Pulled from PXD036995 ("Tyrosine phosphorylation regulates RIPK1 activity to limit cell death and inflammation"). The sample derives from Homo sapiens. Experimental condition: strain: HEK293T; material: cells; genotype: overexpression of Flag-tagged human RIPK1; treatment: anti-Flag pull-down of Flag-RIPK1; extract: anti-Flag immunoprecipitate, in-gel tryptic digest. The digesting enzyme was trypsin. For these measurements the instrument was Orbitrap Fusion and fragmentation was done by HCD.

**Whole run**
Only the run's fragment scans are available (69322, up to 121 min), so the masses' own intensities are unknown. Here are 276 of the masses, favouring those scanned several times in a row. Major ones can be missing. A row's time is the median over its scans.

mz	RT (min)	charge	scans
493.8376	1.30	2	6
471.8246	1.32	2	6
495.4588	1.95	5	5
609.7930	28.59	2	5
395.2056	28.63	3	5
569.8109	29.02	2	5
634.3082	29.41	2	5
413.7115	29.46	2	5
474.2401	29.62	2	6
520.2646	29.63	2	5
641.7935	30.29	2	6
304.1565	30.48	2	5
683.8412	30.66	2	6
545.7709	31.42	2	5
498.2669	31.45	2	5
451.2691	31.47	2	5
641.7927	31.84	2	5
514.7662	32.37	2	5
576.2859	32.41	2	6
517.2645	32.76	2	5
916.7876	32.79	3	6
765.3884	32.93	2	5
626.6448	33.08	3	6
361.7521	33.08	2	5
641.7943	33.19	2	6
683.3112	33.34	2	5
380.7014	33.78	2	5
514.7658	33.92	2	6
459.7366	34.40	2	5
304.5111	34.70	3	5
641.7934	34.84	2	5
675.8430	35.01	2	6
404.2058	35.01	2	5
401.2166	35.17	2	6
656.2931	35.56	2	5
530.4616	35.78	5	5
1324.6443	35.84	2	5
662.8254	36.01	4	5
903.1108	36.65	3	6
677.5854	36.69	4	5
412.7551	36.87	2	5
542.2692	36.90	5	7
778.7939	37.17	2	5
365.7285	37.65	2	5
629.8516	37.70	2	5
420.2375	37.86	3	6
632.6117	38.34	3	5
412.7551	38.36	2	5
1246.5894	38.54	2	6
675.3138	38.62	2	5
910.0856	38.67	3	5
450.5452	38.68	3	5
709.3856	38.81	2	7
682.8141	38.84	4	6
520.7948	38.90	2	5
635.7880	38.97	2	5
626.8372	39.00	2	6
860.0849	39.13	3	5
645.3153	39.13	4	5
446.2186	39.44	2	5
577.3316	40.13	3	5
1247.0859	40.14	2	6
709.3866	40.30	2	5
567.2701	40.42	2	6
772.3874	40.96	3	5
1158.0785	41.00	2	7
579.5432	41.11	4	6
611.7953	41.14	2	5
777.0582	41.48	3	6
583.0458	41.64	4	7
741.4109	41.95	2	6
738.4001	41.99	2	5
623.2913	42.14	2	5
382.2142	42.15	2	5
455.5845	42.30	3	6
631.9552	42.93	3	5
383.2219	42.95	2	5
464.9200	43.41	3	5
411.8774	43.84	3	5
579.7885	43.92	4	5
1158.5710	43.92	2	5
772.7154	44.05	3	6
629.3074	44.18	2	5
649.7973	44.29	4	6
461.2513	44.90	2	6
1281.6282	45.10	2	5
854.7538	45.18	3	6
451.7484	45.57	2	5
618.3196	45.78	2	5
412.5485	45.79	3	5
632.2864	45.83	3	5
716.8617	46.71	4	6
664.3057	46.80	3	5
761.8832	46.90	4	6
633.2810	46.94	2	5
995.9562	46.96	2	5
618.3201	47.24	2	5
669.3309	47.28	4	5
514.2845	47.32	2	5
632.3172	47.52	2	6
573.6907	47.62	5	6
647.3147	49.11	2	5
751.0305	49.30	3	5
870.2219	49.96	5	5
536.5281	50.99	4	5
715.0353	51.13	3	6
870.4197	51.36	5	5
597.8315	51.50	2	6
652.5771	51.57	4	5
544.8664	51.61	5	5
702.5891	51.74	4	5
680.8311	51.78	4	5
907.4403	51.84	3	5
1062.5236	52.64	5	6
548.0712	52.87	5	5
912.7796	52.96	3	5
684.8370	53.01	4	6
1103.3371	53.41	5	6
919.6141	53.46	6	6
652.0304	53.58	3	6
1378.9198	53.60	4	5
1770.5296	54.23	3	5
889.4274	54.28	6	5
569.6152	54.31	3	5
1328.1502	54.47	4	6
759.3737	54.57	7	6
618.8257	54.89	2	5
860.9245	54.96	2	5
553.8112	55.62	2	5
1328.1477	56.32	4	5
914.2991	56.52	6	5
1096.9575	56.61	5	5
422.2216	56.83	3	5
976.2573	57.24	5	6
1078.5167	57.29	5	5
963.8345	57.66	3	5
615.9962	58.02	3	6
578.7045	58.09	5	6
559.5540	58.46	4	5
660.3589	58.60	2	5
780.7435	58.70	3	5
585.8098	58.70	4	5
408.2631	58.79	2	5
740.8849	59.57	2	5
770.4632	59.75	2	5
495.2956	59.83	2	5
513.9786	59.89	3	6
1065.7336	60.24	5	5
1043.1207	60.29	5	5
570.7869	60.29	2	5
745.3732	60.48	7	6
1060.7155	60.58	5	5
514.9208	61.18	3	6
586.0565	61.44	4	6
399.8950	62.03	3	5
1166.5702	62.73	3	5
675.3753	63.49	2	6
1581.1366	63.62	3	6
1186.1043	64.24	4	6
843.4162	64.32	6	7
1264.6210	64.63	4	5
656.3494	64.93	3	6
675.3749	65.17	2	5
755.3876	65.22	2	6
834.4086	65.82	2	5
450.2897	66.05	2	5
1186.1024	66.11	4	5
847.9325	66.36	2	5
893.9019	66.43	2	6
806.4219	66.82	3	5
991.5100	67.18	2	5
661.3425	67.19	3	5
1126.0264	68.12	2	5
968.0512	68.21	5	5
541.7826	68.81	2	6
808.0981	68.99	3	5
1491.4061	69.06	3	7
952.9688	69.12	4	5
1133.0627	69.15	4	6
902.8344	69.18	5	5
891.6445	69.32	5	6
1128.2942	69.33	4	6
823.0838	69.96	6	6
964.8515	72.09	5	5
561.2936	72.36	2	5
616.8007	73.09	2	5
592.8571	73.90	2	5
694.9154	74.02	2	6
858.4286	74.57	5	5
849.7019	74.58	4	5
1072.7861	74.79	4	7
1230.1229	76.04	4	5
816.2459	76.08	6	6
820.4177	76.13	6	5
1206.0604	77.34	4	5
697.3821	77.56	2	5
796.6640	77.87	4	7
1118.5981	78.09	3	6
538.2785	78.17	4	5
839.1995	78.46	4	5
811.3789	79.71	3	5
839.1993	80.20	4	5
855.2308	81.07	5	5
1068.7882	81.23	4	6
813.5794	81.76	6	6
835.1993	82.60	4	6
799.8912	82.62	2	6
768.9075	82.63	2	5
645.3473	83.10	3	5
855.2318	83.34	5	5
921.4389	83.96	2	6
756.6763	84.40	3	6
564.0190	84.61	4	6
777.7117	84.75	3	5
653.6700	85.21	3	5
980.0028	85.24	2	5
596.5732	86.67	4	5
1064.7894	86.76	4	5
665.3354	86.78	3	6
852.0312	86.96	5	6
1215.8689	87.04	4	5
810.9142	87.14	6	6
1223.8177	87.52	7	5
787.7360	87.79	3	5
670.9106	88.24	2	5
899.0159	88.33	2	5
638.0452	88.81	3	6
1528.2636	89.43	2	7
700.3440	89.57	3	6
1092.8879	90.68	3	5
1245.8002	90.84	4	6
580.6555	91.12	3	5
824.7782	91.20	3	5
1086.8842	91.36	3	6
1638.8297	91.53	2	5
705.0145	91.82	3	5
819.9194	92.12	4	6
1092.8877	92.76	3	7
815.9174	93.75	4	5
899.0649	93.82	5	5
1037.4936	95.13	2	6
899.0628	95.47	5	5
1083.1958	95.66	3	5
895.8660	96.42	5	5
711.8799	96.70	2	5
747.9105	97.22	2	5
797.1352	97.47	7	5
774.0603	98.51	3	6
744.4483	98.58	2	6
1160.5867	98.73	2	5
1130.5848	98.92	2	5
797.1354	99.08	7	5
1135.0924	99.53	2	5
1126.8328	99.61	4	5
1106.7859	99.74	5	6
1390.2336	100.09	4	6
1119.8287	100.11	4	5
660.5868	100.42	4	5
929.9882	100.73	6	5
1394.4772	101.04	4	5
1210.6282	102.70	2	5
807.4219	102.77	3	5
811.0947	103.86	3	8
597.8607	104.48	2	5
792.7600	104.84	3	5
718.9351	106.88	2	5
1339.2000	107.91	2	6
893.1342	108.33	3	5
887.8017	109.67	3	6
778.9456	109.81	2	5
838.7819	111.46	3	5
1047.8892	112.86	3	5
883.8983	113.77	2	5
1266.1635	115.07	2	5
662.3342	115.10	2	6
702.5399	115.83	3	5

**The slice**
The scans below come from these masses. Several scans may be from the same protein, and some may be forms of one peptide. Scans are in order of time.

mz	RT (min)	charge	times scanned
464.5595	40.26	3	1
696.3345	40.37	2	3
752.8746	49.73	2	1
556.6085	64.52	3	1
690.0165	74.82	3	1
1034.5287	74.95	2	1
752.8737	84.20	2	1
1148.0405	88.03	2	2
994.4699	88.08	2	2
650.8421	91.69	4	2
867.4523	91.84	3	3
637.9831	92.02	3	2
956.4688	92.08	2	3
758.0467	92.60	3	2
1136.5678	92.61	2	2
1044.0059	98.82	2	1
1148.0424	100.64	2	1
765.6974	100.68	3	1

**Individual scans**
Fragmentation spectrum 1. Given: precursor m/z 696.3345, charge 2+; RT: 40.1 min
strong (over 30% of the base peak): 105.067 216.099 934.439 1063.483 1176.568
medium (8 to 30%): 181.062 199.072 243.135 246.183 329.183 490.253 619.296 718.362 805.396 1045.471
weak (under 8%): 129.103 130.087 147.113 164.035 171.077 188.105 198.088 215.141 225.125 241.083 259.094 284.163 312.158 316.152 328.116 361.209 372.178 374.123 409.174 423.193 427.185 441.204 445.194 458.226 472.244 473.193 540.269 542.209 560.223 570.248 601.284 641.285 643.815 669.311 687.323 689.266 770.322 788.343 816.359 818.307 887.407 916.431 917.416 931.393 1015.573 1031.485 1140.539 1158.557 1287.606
First choice: SQLEESVEEDVK 99%
Peak identities: y_1-H2O 129.103 | y_1-NH3 130.087 | y_1 147.113 | a_2 188.105 | b_2-H2O 198.088 | b_2-NH3 199.072 | internal LE-CO 215.141 | b_2 216.099 | internal LE-H2O 225.125 | internal EE-H2O 241.083 | internal LE 243.135 | y_2 246.183 | internal EE 259.094 | b_3-NH3 312.158 | internal ESV 316.152 | b_3 329.183 | y_3 361.209 | internal LEE 372.178 | internal EED 374.123 | b_4-NH3 441.204 | internal EESV 445.194 | b_4 458.226 | y_4-H2O 472.244 | internal VEED 473.193 | y_4 490.253 | b_5-NH3 570.248 | y_5-H2O 601.284 | y_5 619.296 | y_11-H2O 2+ 643.815 | precursor-H2O 2+ 687.323 | y_6 718.362 | y_7 805.396 | y_8-H2O 916.431 | y_8-NH3 917.416 | y_8 934.439 | y_9-H2O 1045.471 | y_9 1063.483 | y_10-H2O 1158.557 | y_10 1176.568 | y_11-NH3 1287.606

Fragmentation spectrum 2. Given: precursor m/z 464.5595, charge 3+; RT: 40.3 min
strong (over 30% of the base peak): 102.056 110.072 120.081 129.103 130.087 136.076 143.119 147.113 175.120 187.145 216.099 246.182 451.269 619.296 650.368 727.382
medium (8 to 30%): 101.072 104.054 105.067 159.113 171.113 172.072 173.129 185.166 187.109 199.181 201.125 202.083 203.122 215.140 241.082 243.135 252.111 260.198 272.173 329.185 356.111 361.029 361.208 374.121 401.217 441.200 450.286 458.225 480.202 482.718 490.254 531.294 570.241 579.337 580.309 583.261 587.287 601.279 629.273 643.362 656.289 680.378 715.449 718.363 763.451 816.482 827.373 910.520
The same neutral mass as scan 1, in a different charge state and at about the same time. Recurring here: scan 1's b_3, b_4, y_1, y_2, y_3, y_4, y_5 and y_6.
First choice: SQLEESVEEDVK 99%
Peak identities: imm Q 101.072 | imm E 102.056 | y_1-H2O 129.103 | y_1-NH3 130.087 | y_1 147.113 | b_2 216.099 | y_2 246.182 | b_3 329.185 | internal EED-H2O 356.111 | y_3 361.208 | internal EED 374.121 | b_4-NH3 441.200 | b_4 458.225 | y_4 490.254 | b_5-NH3 570.241 | y_5-H2O 601.279 | y_5 619.296 | b_6-H2O 656.289 | y_6 718.363

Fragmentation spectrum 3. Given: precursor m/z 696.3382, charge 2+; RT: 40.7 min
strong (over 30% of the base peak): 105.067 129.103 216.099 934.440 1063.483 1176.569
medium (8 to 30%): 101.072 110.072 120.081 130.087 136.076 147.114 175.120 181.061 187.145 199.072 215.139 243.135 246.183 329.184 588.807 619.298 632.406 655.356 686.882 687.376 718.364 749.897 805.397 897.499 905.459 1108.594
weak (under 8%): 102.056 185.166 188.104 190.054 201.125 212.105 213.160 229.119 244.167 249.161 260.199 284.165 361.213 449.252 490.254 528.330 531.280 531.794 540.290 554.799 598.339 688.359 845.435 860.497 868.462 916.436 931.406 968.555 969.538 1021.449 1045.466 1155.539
The same neutral mass as scan 2, at another charge and at about the same time. Recurring here: scan 2's b_2, b_3, y_1, y_2, y_3, y_4, y_5 and y_6.
First choice: SQLEESVEEDVK 99%
Peak identities: imm Q 101.072 | imm E 102.056 | y_1-H2O 129.103 | y_1-NH3 130.087 | y_1 147.114 | a_2 188.104 | b_2-NH3 199.072 | internal VE-CO 201.125 | internal LE-CO 215.139 | b_2 216.099 | internal VE 229.119 | internal LE 243.135 | y_2 246.183 | b_3 329.184 | y_3 361.213 | y_4 490.254 | y_5 619.298 | y_6 718.364 | y_7 805.397 | y_8-H2O 916.436 | y_8 934.440 | y_9-H2O 1045.466 | y_9 1063.483 | y_10 1176.569

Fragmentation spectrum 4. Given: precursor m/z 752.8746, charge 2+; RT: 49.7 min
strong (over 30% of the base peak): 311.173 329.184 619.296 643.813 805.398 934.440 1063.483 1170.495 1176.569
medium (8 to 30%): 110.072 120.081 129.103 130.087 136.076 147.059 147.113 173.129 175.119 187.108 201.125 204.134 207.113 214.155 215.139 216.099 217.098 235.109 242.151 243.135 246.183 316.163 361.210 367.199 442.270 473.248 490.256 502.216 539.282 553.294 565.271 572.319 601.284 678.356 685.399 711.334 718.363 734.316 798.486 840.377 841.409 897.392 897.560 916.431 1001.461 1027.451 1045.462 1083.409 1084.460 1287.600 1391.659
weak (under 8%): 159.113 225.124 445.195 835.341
Against scan 3, this peptide measures about 113.07 Da heavier. Recurring here: scan 3's y_3, y_4, y_5, y_6, y_7, y_8, y_9 and y_10.
First choice: LSQLEESVEEDVK 99%
Peak identities: y_1-H2O 129.103 | y_1-NH3 130.087 | y_1 147.113 | internal SV-CO 159.113 | a_2 173.129 | internal SV 187.108 | b_2 201.125 | internal QL-CO 214.155 | internal LE-CO 215.139 | internal SQ 216.099 | internal LE-H2O 225.124 | internal QL 242.151 | internal LE 243.135 | y_2 246.183 | b_3-H2O 311.173 | b_3 329.184 | y_3 361.210 | b_4 442.270 | internal EESV 445.195 | y_4 490.256 | y_5-H2O 601.284 | y_5 619.296 | y_11-H2O 2+ 643.813 | y_6 718.363 | y_7 805.398 | y_8-H2O 916.431 | y_8 934.440 | y_9-H2O 1045.462 | y_9 1063.483 | y_10 1176.569 | y_11-NH3 1287.600 | y_12 1391.659

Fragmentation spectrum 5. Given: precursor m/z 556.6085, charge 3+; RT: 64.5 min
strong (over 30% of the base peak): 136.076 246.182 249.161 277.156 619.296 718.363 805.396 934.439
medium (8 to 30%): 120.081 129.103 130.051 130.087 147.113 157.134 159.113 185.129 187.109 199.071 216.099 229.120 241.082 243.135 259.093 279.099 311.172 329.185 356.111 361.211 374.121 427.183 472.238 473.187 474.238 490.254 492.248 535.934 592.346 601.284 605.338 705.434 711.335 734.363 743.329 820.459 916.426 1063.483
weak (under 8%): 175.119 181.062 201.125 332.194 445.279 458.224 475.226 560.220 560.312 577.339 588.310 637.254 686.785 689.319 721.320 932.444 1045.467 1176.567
Compared with scan 4, this peptide measures about 163.07 Da heavier. The peaks in common include that scan's y_3, y_4, y_5, y_6, y_7, y_8, y_9 and y_10. Shifted by that mass: that scan's b_3 to 492.248 (b_4 here), b_4 to 605.338 (b_5 here).
First choice: YLSQLEESVEEDVK 99%
Peak identities: y_1-H2O 129.103 | y_1-NH3 130.087 | imm Y 136.076 | y_1 147.113 | internal SV-CO 159.113 | internal SV 187.109 | internal LS 201.125 | internal SQ 216.099 | internal VE 229.120 | internal EE-H2O 241.082 | internal LE 243.135 | y_2 246.182 | a_2 249.161 | internal EE 259.093 | b_2 277.156 | internal LSQ-H2O 311.172 | internal LSQ 329.185 | internal EED-H2O 356.111 | y_3 361.211 | internal EED 374.121 | internal SQLE 458.224 | y_4-H2O 472.238 | internal VEED 473.187 | b_4-H2O 474.238 | b_4-NH3 475.226 | y_4 490.254 | b_4 492.248 | a_5 577.339 | b_5-NH3 588.310 | y_5-H2O 601.284 | b_5 605.338 | y_5 619.296 | y_6 718.363 | y_7 805.396 | y_8-H2O 916.426 | b_8-H2O 932.444 | y_8 934.439 | y_9-H2O 1045.467 | y_9 1063.483 | y_10 1176.567

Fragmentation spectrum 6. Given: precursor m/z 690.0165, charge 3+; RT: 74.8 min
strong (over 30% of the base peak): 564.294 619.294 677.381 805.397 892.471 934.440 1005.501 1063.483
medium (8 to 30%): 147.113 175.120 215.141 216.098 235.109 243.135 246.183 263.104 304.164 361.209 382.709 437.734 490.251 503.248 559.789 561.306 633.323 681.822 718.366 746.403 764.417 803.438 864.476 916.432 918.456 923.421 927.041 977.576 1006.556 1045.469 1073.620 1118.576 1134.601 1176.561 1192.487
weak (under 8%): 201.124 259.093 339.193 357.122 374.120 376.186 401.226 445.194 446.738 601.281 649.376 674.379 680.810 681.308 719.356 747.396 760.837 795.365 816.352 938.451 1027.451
Relative to scan 5, the neutral mass is about 400.22 Da heavier. The peaks in common include scan 5's y_3, y_4, y_5, y_6, y_7, y_8, y_9 and y_10. Shifted by that mass: scan 5's b_2 to 677.381 (b_5 here), b_4 to 892.471 (b_7 here).
First choice: RPFYLSQLEESVEEDVK 99%
Peak identities: y_1 147.113 | internal LS 201.124 | internal LE-CO 215.141 | internal SQ 216.098 | internal LE 243.135 | y_2 246.183 | internal EE 259.093 | b_5 2+ 339.193 | y_3 361.209 | internal EED 374.120 | b_6 2+ 382.709 | b_3 401.226 | b_7-H2O 2+ 437.734 | internal EESV 445.194 | b_7 2+ 446.738 | y_4 490.251 | b_4 564.294 | y_5-H2O 601.281 | y_5 619.294 | b_5 677.381 | y_6 718.366 | b_6-H2O 746.403 | b_6 764.417 | y_7 805.397 | a_7 864.476 | b_7 892.471 | y_8-H2O 916.432 | y_8 934.440 | y_9-H2O 1045.469 | y_9 1063.483 | b_9 1134.601 | y_10 1176.561

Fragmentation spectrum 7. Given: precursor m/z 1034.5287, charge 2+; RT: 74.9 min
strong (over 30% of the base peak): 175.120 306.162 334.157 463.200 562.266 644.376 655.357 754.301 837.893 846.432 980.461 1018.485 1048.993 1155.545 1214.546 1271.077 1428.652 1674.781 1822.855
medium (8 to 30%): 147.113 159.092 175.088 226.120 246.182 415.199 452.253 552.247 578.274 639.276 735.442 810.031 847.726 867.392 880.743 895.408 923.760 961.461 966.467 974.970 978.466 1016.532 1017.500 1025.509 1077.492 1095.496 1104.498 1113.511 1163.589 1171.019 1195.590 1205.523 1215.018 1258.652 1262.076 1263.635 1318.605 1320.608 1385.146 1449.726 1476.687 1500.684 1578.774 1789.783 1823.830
First choice: RPFYLSQLEESVEEDVK 45%
Peak identities: y_1 147.113 | y_2 246.182 | b_16 2+ 961.461 | precursor-H2O 2+ 1025.509 | b_10 1263.635 | b_12 1449.726 | b_13 1578.774 | b_15 1822.855

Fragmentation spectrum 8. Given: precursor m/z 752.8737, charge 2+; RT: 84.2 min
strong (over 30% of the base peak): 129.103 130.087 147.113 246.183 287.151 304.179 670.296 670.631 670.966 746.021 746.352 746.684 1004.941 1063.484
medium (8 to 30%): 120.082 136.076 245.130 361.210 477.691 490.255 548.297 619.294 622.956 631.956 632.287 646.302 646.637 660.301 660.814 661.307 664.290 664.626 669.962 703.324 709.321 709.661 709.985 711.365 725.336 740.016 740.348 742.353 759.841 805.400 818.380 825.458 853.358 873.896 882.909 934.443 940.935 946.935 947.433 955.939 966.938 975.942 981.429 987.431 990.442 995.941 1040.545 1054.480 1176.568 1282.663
Same precursor as scan 4, but 34 min later. The peaks in common include that scan's y_2, y_3, y_4, y_5, y_7, y_8, y_9 and y_10.
First choice: LSQLEESVEEDVK 99%
Peak identities: y_1-H2O 129.103 | y_1-NH3 130.087 | y_1 147.113 | y_2 246.183 | y_3 361.210 | y_4 490.255 | y_5 619.294 | y_7 805.400 | y_8 934.443 | y_9 1063.484 | y_10 1176.568

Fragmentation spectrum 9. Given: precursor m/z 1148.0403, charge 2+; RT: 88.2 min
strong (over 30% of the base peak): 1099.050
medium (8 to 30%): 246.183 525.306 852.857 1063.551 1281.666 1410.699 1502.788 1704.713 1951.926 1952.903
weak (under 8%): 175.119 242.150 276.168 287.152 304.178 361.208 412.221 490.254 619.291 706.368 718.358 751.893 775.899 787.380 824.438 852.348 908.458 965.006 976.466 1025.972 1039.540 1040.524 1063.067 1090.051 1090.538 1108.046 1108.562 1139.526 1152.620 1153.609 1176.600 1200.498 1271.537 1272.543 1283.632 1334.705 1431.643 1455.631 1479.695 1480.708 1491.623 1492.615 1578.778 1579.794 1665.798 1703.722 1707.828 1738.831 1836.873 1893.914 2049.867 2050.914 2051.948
Compared with scan 6, this peptide measures about 227.04 Da heavier. Recurring here: that scan's y_2, y_3, y_4, y_5 and y_6.
First choice: FRPFYLSQLEES(+79.97)VEEDVK 99%
Peak identities: internal QL 242.150 | y_2 246.183 | b_2-NH3 287.152 | b_2 304.178 | y_3 361.208 | y_4 490.254 | y_5 619.291 | y_6 718.358 | y_7-H3PO4 787.380 | b_6 824.438 | b_16-H3PO4 2+ 976.466 | b_17-H3PO4 2+ 1025.972 | b_8 1039.540 | precursor-H3PO4 2+ 1099.050 | precursor-NH3 2+ 1139.526 | b_9 1152.620 | b_10 1281.666 | b_11 1410.699 | b_13-H3PO4 1578.778 | b_13-H3PO4 isotope 1579.794 | b_14-H3PO4 1707.828 | b_15-H3PO4 1836.873 | y_16-H3PO4 1893.914 | b_16-H3PO4 1951.926 | b_16 2049.867

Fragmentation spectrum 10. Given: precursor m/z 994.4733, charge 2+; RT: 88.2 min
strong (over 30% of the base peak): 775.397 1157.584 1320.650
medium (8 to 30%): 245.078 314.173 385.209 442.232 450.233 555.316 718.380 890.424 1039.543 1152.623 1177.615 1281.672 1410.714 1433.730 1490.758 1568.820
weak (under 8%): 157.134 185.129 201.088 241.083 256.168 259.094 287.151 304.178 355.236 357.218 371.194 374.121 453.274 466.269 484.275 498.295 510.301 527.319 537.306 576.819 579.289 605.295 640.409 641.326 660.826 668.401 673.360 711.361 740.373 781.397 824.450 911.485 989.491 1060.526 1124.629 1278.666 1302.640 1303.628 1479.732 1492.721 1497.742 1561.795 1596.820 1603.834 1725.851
Relative to scan 9, the neutral mass is about 307.13 Da lighter. Shared peaks include scan 9's b_2, b_6, b_8, b_9, b_10 and b_11.
First choice: FRPFYLSQLEESVEED 99%
Peak identities: y_2-H2O 245.078 | b_2-NH3 287.151 | b_2 304.178 | y_3-H2O 374.121 | b_9 2+ 576.819 | b_10 2+ 641.326 | b_5 711.361 | b_12-H2O 2+ 740.373 | b_6 824.450 | b_7 911.485 | b_8 1039.543 | a_9 1124.629 | b_9 1152.623 | b_10 1281.672 | b_11 1410.714 | b_12-H2O 1479.732 | b_12 1497.742 | a_13 1568.820 | b_13 1596.820 | b_14 1725.851

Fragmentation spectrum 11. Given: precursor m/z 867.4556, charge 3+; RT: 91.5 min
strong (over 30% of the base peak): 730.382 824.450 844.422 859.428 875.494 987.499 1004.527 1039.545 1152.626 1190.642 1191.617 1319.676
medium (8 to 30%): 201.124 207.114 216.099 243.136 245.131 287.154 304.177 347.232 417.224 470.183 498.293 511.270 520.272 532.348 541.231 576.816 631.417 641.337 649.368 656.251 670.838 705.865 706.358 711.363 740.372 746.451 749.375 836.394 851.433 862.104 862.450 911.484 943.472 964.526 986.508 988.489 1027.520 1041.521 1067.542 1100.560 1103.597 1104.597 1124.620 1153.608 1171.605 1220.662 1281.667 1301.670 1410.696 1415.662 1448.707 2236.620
Against scan 10, the neutral mass is about 612.41 Da heavier. The peaks in common include that scan's b_6, b_7, b_8, b_9, b_9 2+, b_10, b_10 2+ and b_11.
First choice: FRPFYLSQLEESVEEDVK(+57.02)SLK 90%
Peak identities: internal LS 201.124 | internal SQ 216.099 | internal LE 243.136 | internal PF 245.131 | b_2-NH3 287.154 | b_2 304.177 | y_3 347.232 | b_8-H2O 2+ 511.270 | b_8 2+ 520.272 | y_4 532.348 | b_9 2+ 576.816 | y_5 631.417 | b_10 2+ 641.337 | b_11 2+ 705.865 | b_5 711.363 | b_12-H2O 2+ 740.372 | y_6 746.451 | b_12 2+ 749.375 | b_6 824.450 | y_7 875.494 | b_7 911.484 | y_8-H2O 986.508 | y_8-NH3 987.499 | y_8 1004.527 | b_8 1039.545 | y_18 2+ 1100.560 | y_9 1103.597 | y_9 isotope 1104.597 | b_9 1152.626 | y_10 1190.642 | b_10 1281.667 | y_11-H2O 1301.670 | y_11 1319.676 | b_11 1410.696 | y_12 1448.707

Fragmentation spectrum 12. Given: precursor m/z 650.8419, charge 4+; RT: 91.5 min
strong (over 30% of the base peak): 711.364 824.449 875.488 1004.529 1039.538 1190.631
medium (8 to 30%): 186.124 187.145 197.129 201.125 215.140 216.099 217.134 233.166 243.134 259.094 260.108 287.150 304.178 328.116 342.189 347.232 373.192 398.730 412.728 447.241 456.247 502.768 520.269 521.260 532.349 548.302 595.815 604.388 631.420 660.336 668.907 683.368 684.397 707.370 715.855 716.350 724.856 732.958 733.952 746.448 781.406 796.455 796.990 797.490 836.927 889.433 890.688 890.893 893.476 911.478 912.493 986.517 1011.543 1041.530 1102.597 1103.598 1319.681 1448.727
The same neutral mass as scan 11, in a different charge state and at about the same time. The peaks in common include that scan's y_5, y_6, y_7, y_8, y_9, y_10, y_11 and y_12.
First choice: FRPFYLSQLEESVEEDVK(+57.02)SLK 85%
Peak identities: internal LS 201.125 | internal LE-CO 215.140 | internal SQ 216.099 | internal LE 243.134 | internal EE 259.094 | b_2-NH3 287.150 | b_2 304.178 | y_3 347.232 | b_6 2+ 412.728 | b_7-H2O 2+ 447.241 | b_7 2+ 456.247 | y_8 2+ 502.768 | b_8 2+ 520.269 | y_4 532.349 | b_4 548.302 | y_10 2+ 595.815 | y_5 631.420 | y_11 2+ 660.336 | a_5 683.368 | b_5 711.364 | y_12-H2O 2+ 715.855 | y_12-NH3 2+ 716.350 | y_12 2+ 724.856 | y_6 746.448 | y_13 2+ 781.406 | a_6 796.455 | b_6 824.449 | y_14-NH3 2+ 836.927 | y_7 875.488 | b_7-H2O 893.476 | b_7 911.478 | y_8-H2O 986.517 | y_8 1004.529 | a_8 1011.543 | b_8 1039.538 | y_9 1103.598 | y_10 1190.631 | y_11 1319.681 | y_12 1448.727

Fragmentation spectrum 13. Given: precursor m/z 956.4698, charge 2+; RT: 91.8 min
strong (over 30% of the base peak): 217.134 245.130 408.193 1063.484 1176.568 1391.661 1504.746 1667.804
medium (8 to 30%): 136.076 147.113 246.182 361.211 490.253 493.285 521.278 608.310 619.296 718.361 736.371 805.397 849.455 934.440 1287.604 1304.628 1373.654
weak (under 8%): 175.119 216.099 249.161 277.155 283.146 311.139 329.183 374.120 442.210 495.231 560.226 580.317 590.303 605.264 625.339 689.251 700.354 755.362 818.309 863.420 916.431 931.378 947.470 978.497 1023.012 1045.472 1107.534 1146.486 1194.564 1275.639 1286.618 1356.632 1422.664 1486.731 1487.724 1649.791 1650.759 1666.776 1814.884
Against scan 6, the neutral mass is about 156.10 Da lighter. Shared peaks include that scan's y_3, y_4, y_5, y_6, y_7, y_8, y_9 and y_10. Moved by the same mass: that scan's b_3 to 245.130 (b_2 here), b_4 to 408.193 (b_3 here), b_5 to 521.278 (b_4 here), b_6 to 608.310 (b_5 here), b_7 to 736.371 (b_6 here).
First choice: PFYLSQLEESVEEDVK 99%
Peak identities: imm Y 136.076 | y_1 147.113 | internal SQ 216.099 | a_2 217.134 | b_2 245.130 | y_2 246.182 | internal YL-CO 249.161 | internal YL 277.155 | internal FY-CO 283.146 | internal FY 311.139 | internal LSQ 329.183 | y_3 361.211 | internal EED 374.120 | b_3 408.193 | y_4 490.253 | a_4 493.285 | b_4 521.278 | a_5 580.317 | b_5-H2O 590.303 | b_5 608.310 | y_5 619.296 | y_6-H2O 700.354 | y_6 718.361 | b_6 736.371 | y_7 805.397 | b_7 849.455 | y_8-H2O 916.431 | y_8 934.440 | precursor-H2O 2+ 947.470 | b_8 978.497 | y_9-H2O 1045.472 | y_9 1063.484 | b_9 1107.534 | y_10 1176.568 | b_10 1194.564 | b_11-H2O 1275.639 | y_11-H2O 1286.618 | y_11-NH3 1287.604 | y_11 1304.628 | y_12-H2O 1373.654 | y_12 1391.661 | y_13-H2O 1486.731 | y_13-NH3 1487.724 | y_13 1504.746 | y_14-H2O 1649.791 | y_14 1667.804 | y_15 1814.884

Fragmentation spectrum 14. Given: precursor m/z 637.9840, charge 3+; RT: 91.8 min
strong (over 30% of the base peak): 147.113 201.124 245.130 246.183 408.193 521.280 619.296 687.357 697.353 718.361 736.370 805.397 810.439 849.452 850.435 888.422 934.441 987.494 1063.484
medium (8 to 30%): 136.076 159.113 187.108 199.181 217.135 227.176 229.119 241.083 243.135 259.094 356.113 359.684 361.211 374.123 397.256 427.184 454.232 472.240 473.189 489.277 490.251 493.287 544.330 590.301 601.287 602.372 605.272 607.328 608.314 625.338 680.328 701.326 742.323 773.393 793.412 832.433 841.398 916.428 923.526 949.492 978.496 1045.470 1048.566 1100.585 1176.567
The same neutral mass as scan 13, in a different charge state and at about the same time. The peaks in common include scan 13's y_3, y_4, y_5, y_6, y_7, y_8, y_9 and y_10.
First choice: PFYLSQLEESVEEDVK 99%
Peak identities: imm Y 136.076 | y_1 147.113 | internal SV-CO 159.113 | internal SV 187.108 | internal LS 201.124 | a_2 217.135 | internal VE 229.119 | internal EE-H2O 241.083 | internal LE 243.135 | b_2 245.130 | y_2 246.183 | internal EE 259.094 | internal EED-H2O 356.113 | y_6 2+ 359.684 | y_3 361.211 | internal EED 374.123 | b_3 408.193 | y_4-H2O 472.240 | internal VEED 473.189 | y_4 490.251 | a_4 493.287 | b_4 521.280 | b_5-H2O 590.301 | y_5-H2O 601.287 | b_5 608.314 | y_5 619.296 | y_6 718.361 | b_6 736.370 | y_7 805.397 | b_7-NH3 832.433 | b_7 849.452 | y_8-H2O 916.428 | y_8 934.441 | b_8 978.496 | y_9-H2O 1045.470 | y_9 1063.484 | y_10 1176.567

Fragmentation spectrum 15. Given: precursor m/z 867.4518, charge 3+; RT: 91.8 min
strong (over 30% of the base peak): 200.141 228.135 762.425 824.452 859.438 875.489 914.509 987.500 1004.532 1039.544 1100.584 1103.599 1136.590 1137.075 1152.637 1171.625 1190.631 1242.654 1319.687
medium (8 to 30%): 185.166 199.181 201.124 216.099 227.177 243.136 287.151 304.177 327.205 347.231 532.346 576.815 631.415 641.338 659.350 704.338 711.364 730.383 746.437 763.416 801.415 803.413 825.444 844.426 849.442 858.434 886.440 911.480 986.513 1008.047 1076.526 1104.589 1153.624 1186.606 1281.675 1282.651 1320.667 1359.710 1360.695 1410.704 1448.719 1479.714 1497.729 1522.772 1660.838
Same neutral mass as scan 12, in a different charge state and at about the same time. Shared peaks include scan 12's y_5, y_6, y_7, y_8, y_9, y_10, y_11 and y_12.
First choice: FRPFYLSQLEESVEEDVK(+57.02)SLK 90%
Peak identities: internal LS 201.124 | internal SQ 216.099 | internal LE 243.136 | b_2-NH3 287.151 | b_2 304.177 | y_3 347.231 | y_4 532.346 | b_9 2+ 576.815 | y_5 631.415 | b_10 2+ 641.338 | b_5 711.364 | y_6 746.437 | b_6 824.452 | y_7 875.489 | b_7 911.480 | y_8-H2O 986.513 | y_8-NH3 987.500 | y_8 1004.532 | b_8 1039.544 | y_9 1103.599 | b_9 1152.637 | y_10 1190.631 | b_10 1281.675 | y_11 1319.687 | b_11 1410.704 | y_12 1448.719 | b_12-H2O 1479.714 | b_12 1497.729

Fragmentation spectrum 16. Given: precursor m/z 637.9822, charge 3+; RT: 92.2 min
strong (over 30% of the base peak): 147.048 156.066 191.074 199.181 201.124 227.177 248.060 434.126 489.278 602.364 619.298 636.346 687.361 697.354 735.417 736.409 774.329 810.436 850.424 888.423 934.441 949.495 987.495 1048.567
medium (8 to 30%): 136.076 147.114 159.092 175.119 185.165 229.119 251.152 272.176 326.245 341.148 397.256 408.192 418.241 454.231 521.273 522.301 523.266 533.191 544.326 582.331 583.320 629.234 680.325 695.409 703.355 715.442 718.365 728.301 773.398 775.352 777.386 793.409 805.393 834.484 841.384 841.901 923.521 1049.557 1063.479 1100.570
Same neutral mass as scan 13, in a different charge state and at about the same time. The peaks in common include that scan's b_3, b_4, y_1, y_5, y_6, y_7, y_8 and y_9.
First choice: PFYLSQLEESVEEDVK 90%
Peak identities: imm Y 136.076 | y_1 147.114 | b_3 408.192 | b_4 521.273 | y_5 619.298 | y_6 718.365 | y_7 805.393 | y_8 934.441 | y_9 1063.479

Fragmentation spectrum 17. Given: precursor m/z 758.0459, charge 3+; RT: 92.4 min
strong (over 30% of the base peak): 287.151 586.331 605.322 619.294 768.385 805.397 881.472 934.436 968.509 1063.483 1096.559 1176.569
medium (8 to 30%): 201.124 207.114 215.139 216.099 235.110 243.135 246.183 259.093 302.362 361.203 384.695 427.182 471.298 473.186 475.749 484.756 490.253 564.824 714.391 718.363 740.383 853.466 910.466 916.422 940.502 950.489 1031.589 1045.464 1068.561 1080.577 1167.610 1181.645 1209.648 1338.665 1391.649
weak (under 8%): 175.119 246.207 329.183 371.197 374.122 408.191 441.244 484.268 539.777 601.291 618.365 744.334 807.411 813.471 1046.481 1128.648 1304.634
First choice: (+57.02)-FRPFYLSQLEESVEEDVK 35%
Peak identities: internal LS 201.124 | internal LE-CO 215.139 | internal SQ 216.099 | internal LE 243.135 | y_2 246.183 | internal EE 259.093 | internal LSQ 329.183 | b_2 361.203 | internal EED 374.122 | b_5 2+ 384.695 | internal PFY 408.191 | b_6 2+ 441.244 | b_7-H2O 2+ 475.749 | b_7 2+ 484.756 | y_4 490.253 | b_8-H2O 2+ 539.777 | y_5-H2O 601.291 | b_4 605.322 | y_5 619.294 | y_6 718.363 | b_5 768.385 | y_7 805.397 | b_6 881.472 | y_8-H2O 916.422 | y_8 934.436 | a_7 940.502 | b_7-H2O 950.489 | b_7 968.509 | y_9-H2O 1045.464 | y_9 1063.483 | a_8 1068.561 | b_8 1096.559 | y_10 1176.569 | a_9 1181.645 | b_9 1209.648 | y_11 1304.634 | y_12 1391.649

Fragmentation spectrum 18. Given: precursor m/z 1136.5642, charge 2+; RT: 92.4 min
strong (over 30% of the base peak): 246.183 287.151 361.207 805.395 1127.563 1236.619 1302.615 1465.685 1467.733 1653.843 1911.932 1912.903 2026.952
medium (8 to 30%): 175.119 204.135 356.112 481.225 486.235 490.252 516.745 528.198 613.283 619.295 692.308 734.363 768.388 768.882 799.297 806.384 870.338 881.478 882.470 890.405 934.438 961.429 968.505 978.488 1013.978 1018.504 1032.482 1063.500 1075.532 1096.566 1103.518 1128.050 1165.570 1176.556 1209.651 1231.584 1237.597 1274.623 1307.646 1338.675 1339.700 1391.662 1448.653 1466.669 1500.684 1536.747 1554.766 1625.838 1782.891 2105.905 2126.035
First choice: no confident match

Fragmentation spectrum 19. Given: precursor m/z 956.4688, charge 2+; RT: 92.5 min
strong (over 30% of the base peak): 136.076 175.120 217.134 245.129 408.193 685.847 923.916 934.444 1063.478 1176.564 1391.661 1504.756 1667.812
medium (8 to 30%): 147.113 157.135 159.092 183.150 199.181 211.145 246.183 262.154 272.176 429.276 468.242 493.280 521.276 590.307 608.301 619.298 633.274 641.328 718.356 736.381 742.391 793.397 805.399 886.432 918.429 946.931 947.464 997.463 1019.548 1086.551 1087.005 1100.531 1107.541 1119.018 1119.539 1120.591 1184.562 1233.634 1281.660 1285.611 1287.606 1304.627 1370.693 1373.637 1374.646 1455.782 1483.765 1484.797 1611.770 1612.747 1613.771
Same neutral mass as scan 16, in a different charge state and at about the same time. Recurring here: scan 16's b_3, b_4, y_1, y_5, y_6, y_7, y_8 and y_9.
First choice: PFYLSQLEESVEEDVK 99%
Peak identities: imm Y 136.076 | y_1 147.113 | a_2 217.134 | b_2 245.129 | y_2 246.183 | b_3 408.193 | a_4 493.280 | b_4 521.276 | b_5-H2O 590.307 | b_5 608.301 | y_5 619.298 | y_6 718.356 | b_6 736.381 | y_7 805.399 | y_8 934.444 | precursor-H2O 2+ 947.464 | y_9 1063.478 | b_9 1107.541 | y_10 1176.564 | y_11-NH3 1287.606 | y_11 1304.627 | y_12-H2O 1373.637 | y_12-NH3 1374.646 | y_12 1391.661 | y_13 1504.756 | y_14 1667.812

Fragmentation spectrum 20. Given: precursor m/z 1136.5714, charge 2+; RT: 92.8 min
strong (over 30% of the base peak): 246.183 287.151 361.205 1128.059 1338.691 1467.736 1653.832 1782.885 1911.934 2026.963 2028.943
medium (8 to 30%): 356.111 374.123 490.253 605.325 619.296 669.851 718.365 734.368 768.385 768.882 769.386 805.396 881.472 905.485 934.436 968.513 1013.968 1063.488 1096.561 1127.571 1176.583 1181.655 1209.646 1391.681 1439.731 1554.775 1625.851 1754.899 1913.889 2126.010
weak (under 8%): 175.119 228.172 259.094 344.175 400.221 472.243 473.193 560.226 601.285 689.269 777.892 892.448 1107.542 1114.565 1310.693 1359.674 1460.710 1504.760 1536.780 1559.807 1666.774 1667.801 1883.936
First choice: (+57.02)-FRPFYLSQLEESVEEDVK 45%
Peak identities: y_2-H2O 228.172 | y_2 246.183 | internal EE 259.094 | b_2-NH3 344.175 | internal EED-H2O 356.111 | b_2 361.205 | internal EED 374.123 | y_4-H2O 472.243 | internal VEED 473.193 | y_4 490.253 | y_5-H2O 601.285 | b_4 605.325 | y_5 619.296 | b_10 2+ 669.851 | y_6 718.365 | b_11 2+ 734.368 | b_5 768.385 | b_12-H2O 2+ 768.882 | b_12-NH3 2+ 769.386 | b_12 2+ 777.892 | y_7 805.396 | b_6 881.472 | y_8 934.436 | b_7 968.513 | b_16 2+ 1013.968 | y_9 1063.488 | b_8 1096.561 | precursor-H2O 2+ 1127.571 | precursor-NH3 2+ 1128.059 | y_10 1176.583 | a_9 1181.655 | b_9 1209.646 | a_10 1310.693 | b_10 1338.691 | y_12 1391.681 | a_11 1439.731 | b_11 1467.736 | y_13 1504.760 | b_12-H2O 1536.780 | b_12 1554.775 | a_13 1625.851 | b_13 1653.832 | y_14 1667.801 | b_14 1782.885 | a_15 1883.936 | b_15 1911.934 | b_16 2026.963 | b_17 2126.010

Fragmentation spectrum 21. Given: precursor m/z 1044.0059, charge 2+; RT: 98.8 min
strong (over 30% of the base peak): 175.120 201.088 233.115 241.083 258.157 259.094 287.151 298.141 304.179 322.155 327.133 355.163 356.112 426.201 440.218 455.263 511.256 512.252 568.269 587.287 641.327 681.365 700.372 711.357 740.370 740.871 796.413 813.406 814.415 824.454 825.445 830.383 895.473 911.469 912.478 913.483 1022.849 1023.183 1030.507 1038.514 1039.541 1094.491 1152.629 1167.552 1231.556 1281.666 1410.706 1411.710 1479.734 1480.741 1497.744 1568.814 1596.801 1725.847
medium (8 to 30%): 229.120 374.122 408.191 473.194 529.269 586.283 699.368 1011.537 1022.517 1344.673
Against scan 10, the neutral mass is about 99.07 Da heavier. Shared peaks include that scan's b_8, b_9, b_10, b_10 2+, b_11, b_12, b_13 and b_14.
First choice: FRPFYLSQLEESVEEDV 99%
Peak identities: y_2 233.115 | b_2-NH3 287.151 | b_2 304.179 | internal EED-H2O 356.112 | internal EED 374.122 | internal PFY 408.191 | y_4-H2O 473.194 | internal FYLS 511.256 | b_10 2+ 641.327 | b_5 711.357 | b_12-H2O 2+ 740.370 | b_12-NH3 2+ 740.871 | b_6 824.454 | b_7 911.469 | b_8-NH3 1022.517 | b_8 1039.541 | b_9 1152.629 | b_10 1281.666 | b_11 1410.706 | b_11 isotope 1411.710 | b_12-H2O 1479.734 | b_12-H2O isotope 1480.741 | b_12 1497.744 | a_13 1568.814 | b_13 1596.801 | b_14 1725.847

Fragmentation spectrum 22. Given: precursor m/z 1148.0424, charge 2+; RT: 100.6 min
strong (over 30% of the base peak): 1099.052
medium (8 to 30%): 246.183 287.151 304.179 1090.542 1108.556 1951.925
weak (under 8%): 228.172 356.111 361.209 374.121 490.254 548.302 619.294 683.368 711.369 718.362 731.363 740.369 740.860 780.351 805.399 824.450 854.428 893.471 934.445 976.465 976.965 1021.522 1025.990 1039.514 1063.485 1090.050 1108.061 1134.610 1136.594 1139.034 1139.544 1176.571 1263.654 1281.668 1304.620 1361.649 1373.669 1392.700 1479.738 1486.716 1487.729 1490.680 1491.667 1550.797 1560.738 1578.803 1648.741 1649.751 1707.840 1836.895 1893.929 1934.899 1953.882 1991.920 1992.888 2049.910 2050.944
The same precursor as scan 9, but 12 min later. A modification may sit on another residue here, which would move the fragments between the two sites. Recurring here: scan 9's b_2, b_6, b_16, y_2, y_3, y_4, y_5 and y_6.
First choice: FRPFYLS(+79.97)QLEESVEEDVK 99%
Peak identities: y_2-H2O 228.172 | y_2 246.183 | b_2-NH3 287.151 | b_2 304.179 | internal EED-H2O 356.111 | y_3 361.209 | internal EED 374.121 | y_4 490.254 | b_4 548.302 | y_5 619.294 | a_5 683.368 | b_5 711.369 | y_6 718.362 | b_12-H3PO4 2+ 740.369 | b_12-H2O 2+ 780.351 | y_7 805.399 | b_6 824.450 | b_14-H3PO4 2+ 854.428 | b_7-H3PO4 893.471 | y_8 934.445 | b_16-H3PO4 2+ 976.465 | b_16-H3PO4 2+ isotope 976.965 | b_8-H3PO4 1021.522 | b_17-H3PO4 2+ 1025.990 | y_9 1063.485 | precursor-H3PO4 2+ 1099.052 | b_9-H3PO4 1134.610 | precursor-H2O 2+ 1139.034 | precursor-NH3 2+ 1139.544 | y_10 1176.571 | b_10-H3PO4 1263.654 | y_11 1304.620 | b_10 1361.649 | y_12-H3PO4 1373.669 | b_11-H3PO4 1392.700 | b_12-H3PO4 1479.738 | y_13-H3PO4 1486.716 | y_13-H3PO4 isotope 1487.729 | b_11 1490.680 | b_13-H3PO4 1578.803 | b_14-H3PO4 1707.840 | b_15-H3PO4 1836.895 | y_16-H3PO4 1893.929 | b_15 1934.899 | b_16-H3PO4 1951.925 | y_16 1991.920 | b_16 2049.910

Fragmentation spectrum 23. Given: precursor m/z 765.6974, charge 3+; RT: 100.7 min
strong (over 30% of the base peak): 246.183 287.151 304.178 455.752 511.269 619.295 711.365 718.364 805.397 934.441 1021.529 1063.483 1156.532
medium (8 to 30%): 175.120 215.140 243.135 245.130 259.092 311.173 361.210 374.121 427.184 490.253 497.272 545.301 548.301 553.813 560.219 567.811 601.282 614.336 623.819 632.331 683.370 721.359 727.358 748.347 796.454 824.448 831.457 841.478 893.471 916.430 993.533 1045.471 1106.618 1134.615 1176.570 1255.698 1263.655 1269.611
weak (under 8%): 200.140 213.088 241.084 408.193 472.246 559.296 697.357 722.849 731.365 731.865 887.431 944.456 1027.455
The same neutral mass as scan 22, at another charge and at about the same time. Recurring here: scan 22's y_3, y_4, y_5, y_6, y_7, y_8, y_9 and y_10.
First choice: FRPFYLS(+79.97)QLEESVEEDVK 99%
Peak identities: internal LE-CO 215.140 | internal EE-H2O 241.084 | internal LE 243.135 | internal PF 245.130 | y_2 246.183 | internal EE 259.092 | b_2-NH3 287.151 | b_2 304.178 | y_3 361.210 | internal EED 374.121 | internal PFY 408.193 | y_4-H2O 472.246 | y_4 490.253 | b_8-H3PO4 2+ 511.269 | b_4 548.301 | b_9-H3PO4 2+ 567.811 | y_5-H2O 601.282 | y_5 619.295 | b_10-H3PO4 2+ 632.331 | a_5 683.370 | b_5 711.365 | y_6 718.364 | a_6 796.454 | y_7 805.397 | b_6 824.448 | b_7-H3PO4 893.471 | y_8-H2O 916.430 | y_8 934.441 | b_8-H3PO4 1021.529 | y_9-H2O 1045.471 | y_9 1063.483 | b_9-H3PO4 1134.615 | y_10 1176.570 | b_10-H3PO4 1263.655

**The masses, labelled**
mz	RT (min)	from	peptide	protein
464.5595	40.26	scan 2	SQLEESVEEDVK	RIPK1
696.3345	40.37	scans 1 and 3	SQLEESVEEDVK	RIPK1
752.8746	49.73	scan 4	LSQLEESVEEDVK	RIPK1
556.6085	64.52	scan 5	YLSQLEESVEEDVK	RIPK1
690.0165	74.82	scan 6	RPFYLSQLEESVEEDVK	RIPK1
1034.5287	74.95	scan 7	RPFYLSQLEESVEEDVK (only a guess)	RIPK1, if the peptide is right
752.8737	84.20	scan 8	LSQLEESVEEDVK	RIPK1
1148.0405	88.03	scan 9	FRPFYLSQLEES(+79.97)VEEDVK	RIPK1
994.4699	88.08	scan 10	FRPFYLSQLEESVEED	RIPK1
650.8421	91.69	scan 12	FRPFYLSQLEESVEEDVK(+57.02)SLK	RIPK1
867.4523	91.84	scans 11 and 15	FRPFYLSQLEESVEEDVK(+57.02)SLK	RIPK1
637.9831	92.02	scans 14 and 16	PFYLSQLEESVEEDVK	RIPK1
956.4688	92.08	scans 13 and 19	PFYLSQLEESVEEDVK	RIPK1
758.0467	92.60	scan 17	(+57.02)-FRPFYLSQLEESVEEDVK (only a guess)	RIPK1, if the peptide is right
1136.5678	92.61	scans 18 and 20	(+57.02)-FRPFYLSQLEESVEEDVK (only a guess)	RIPK1, if the peptide is right
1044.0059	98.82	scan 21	FRPFYLSQLEESVEEDV	RIPK1
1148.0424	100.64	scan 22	FRPFYLS(+79.97)QLEESVEEDVK	RIPK1
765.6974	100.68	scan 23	FRPFYLS(+79.97)QLEESVEEDVK	RIPK1

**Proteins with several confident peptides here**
- Scans 1, 2, 3, 4, 5, 6, 8, 9, 10, 11, 12, 13, 14, 15, 16, 19, 21, 22 and 23: 9 peptides of Receptor-interacting serine/threonine-protein kinase 1 (RIPK1, Q13546). These scans cover residues 285-305 of its 671 residues. Scans 7, 17 and 20 may belong here too.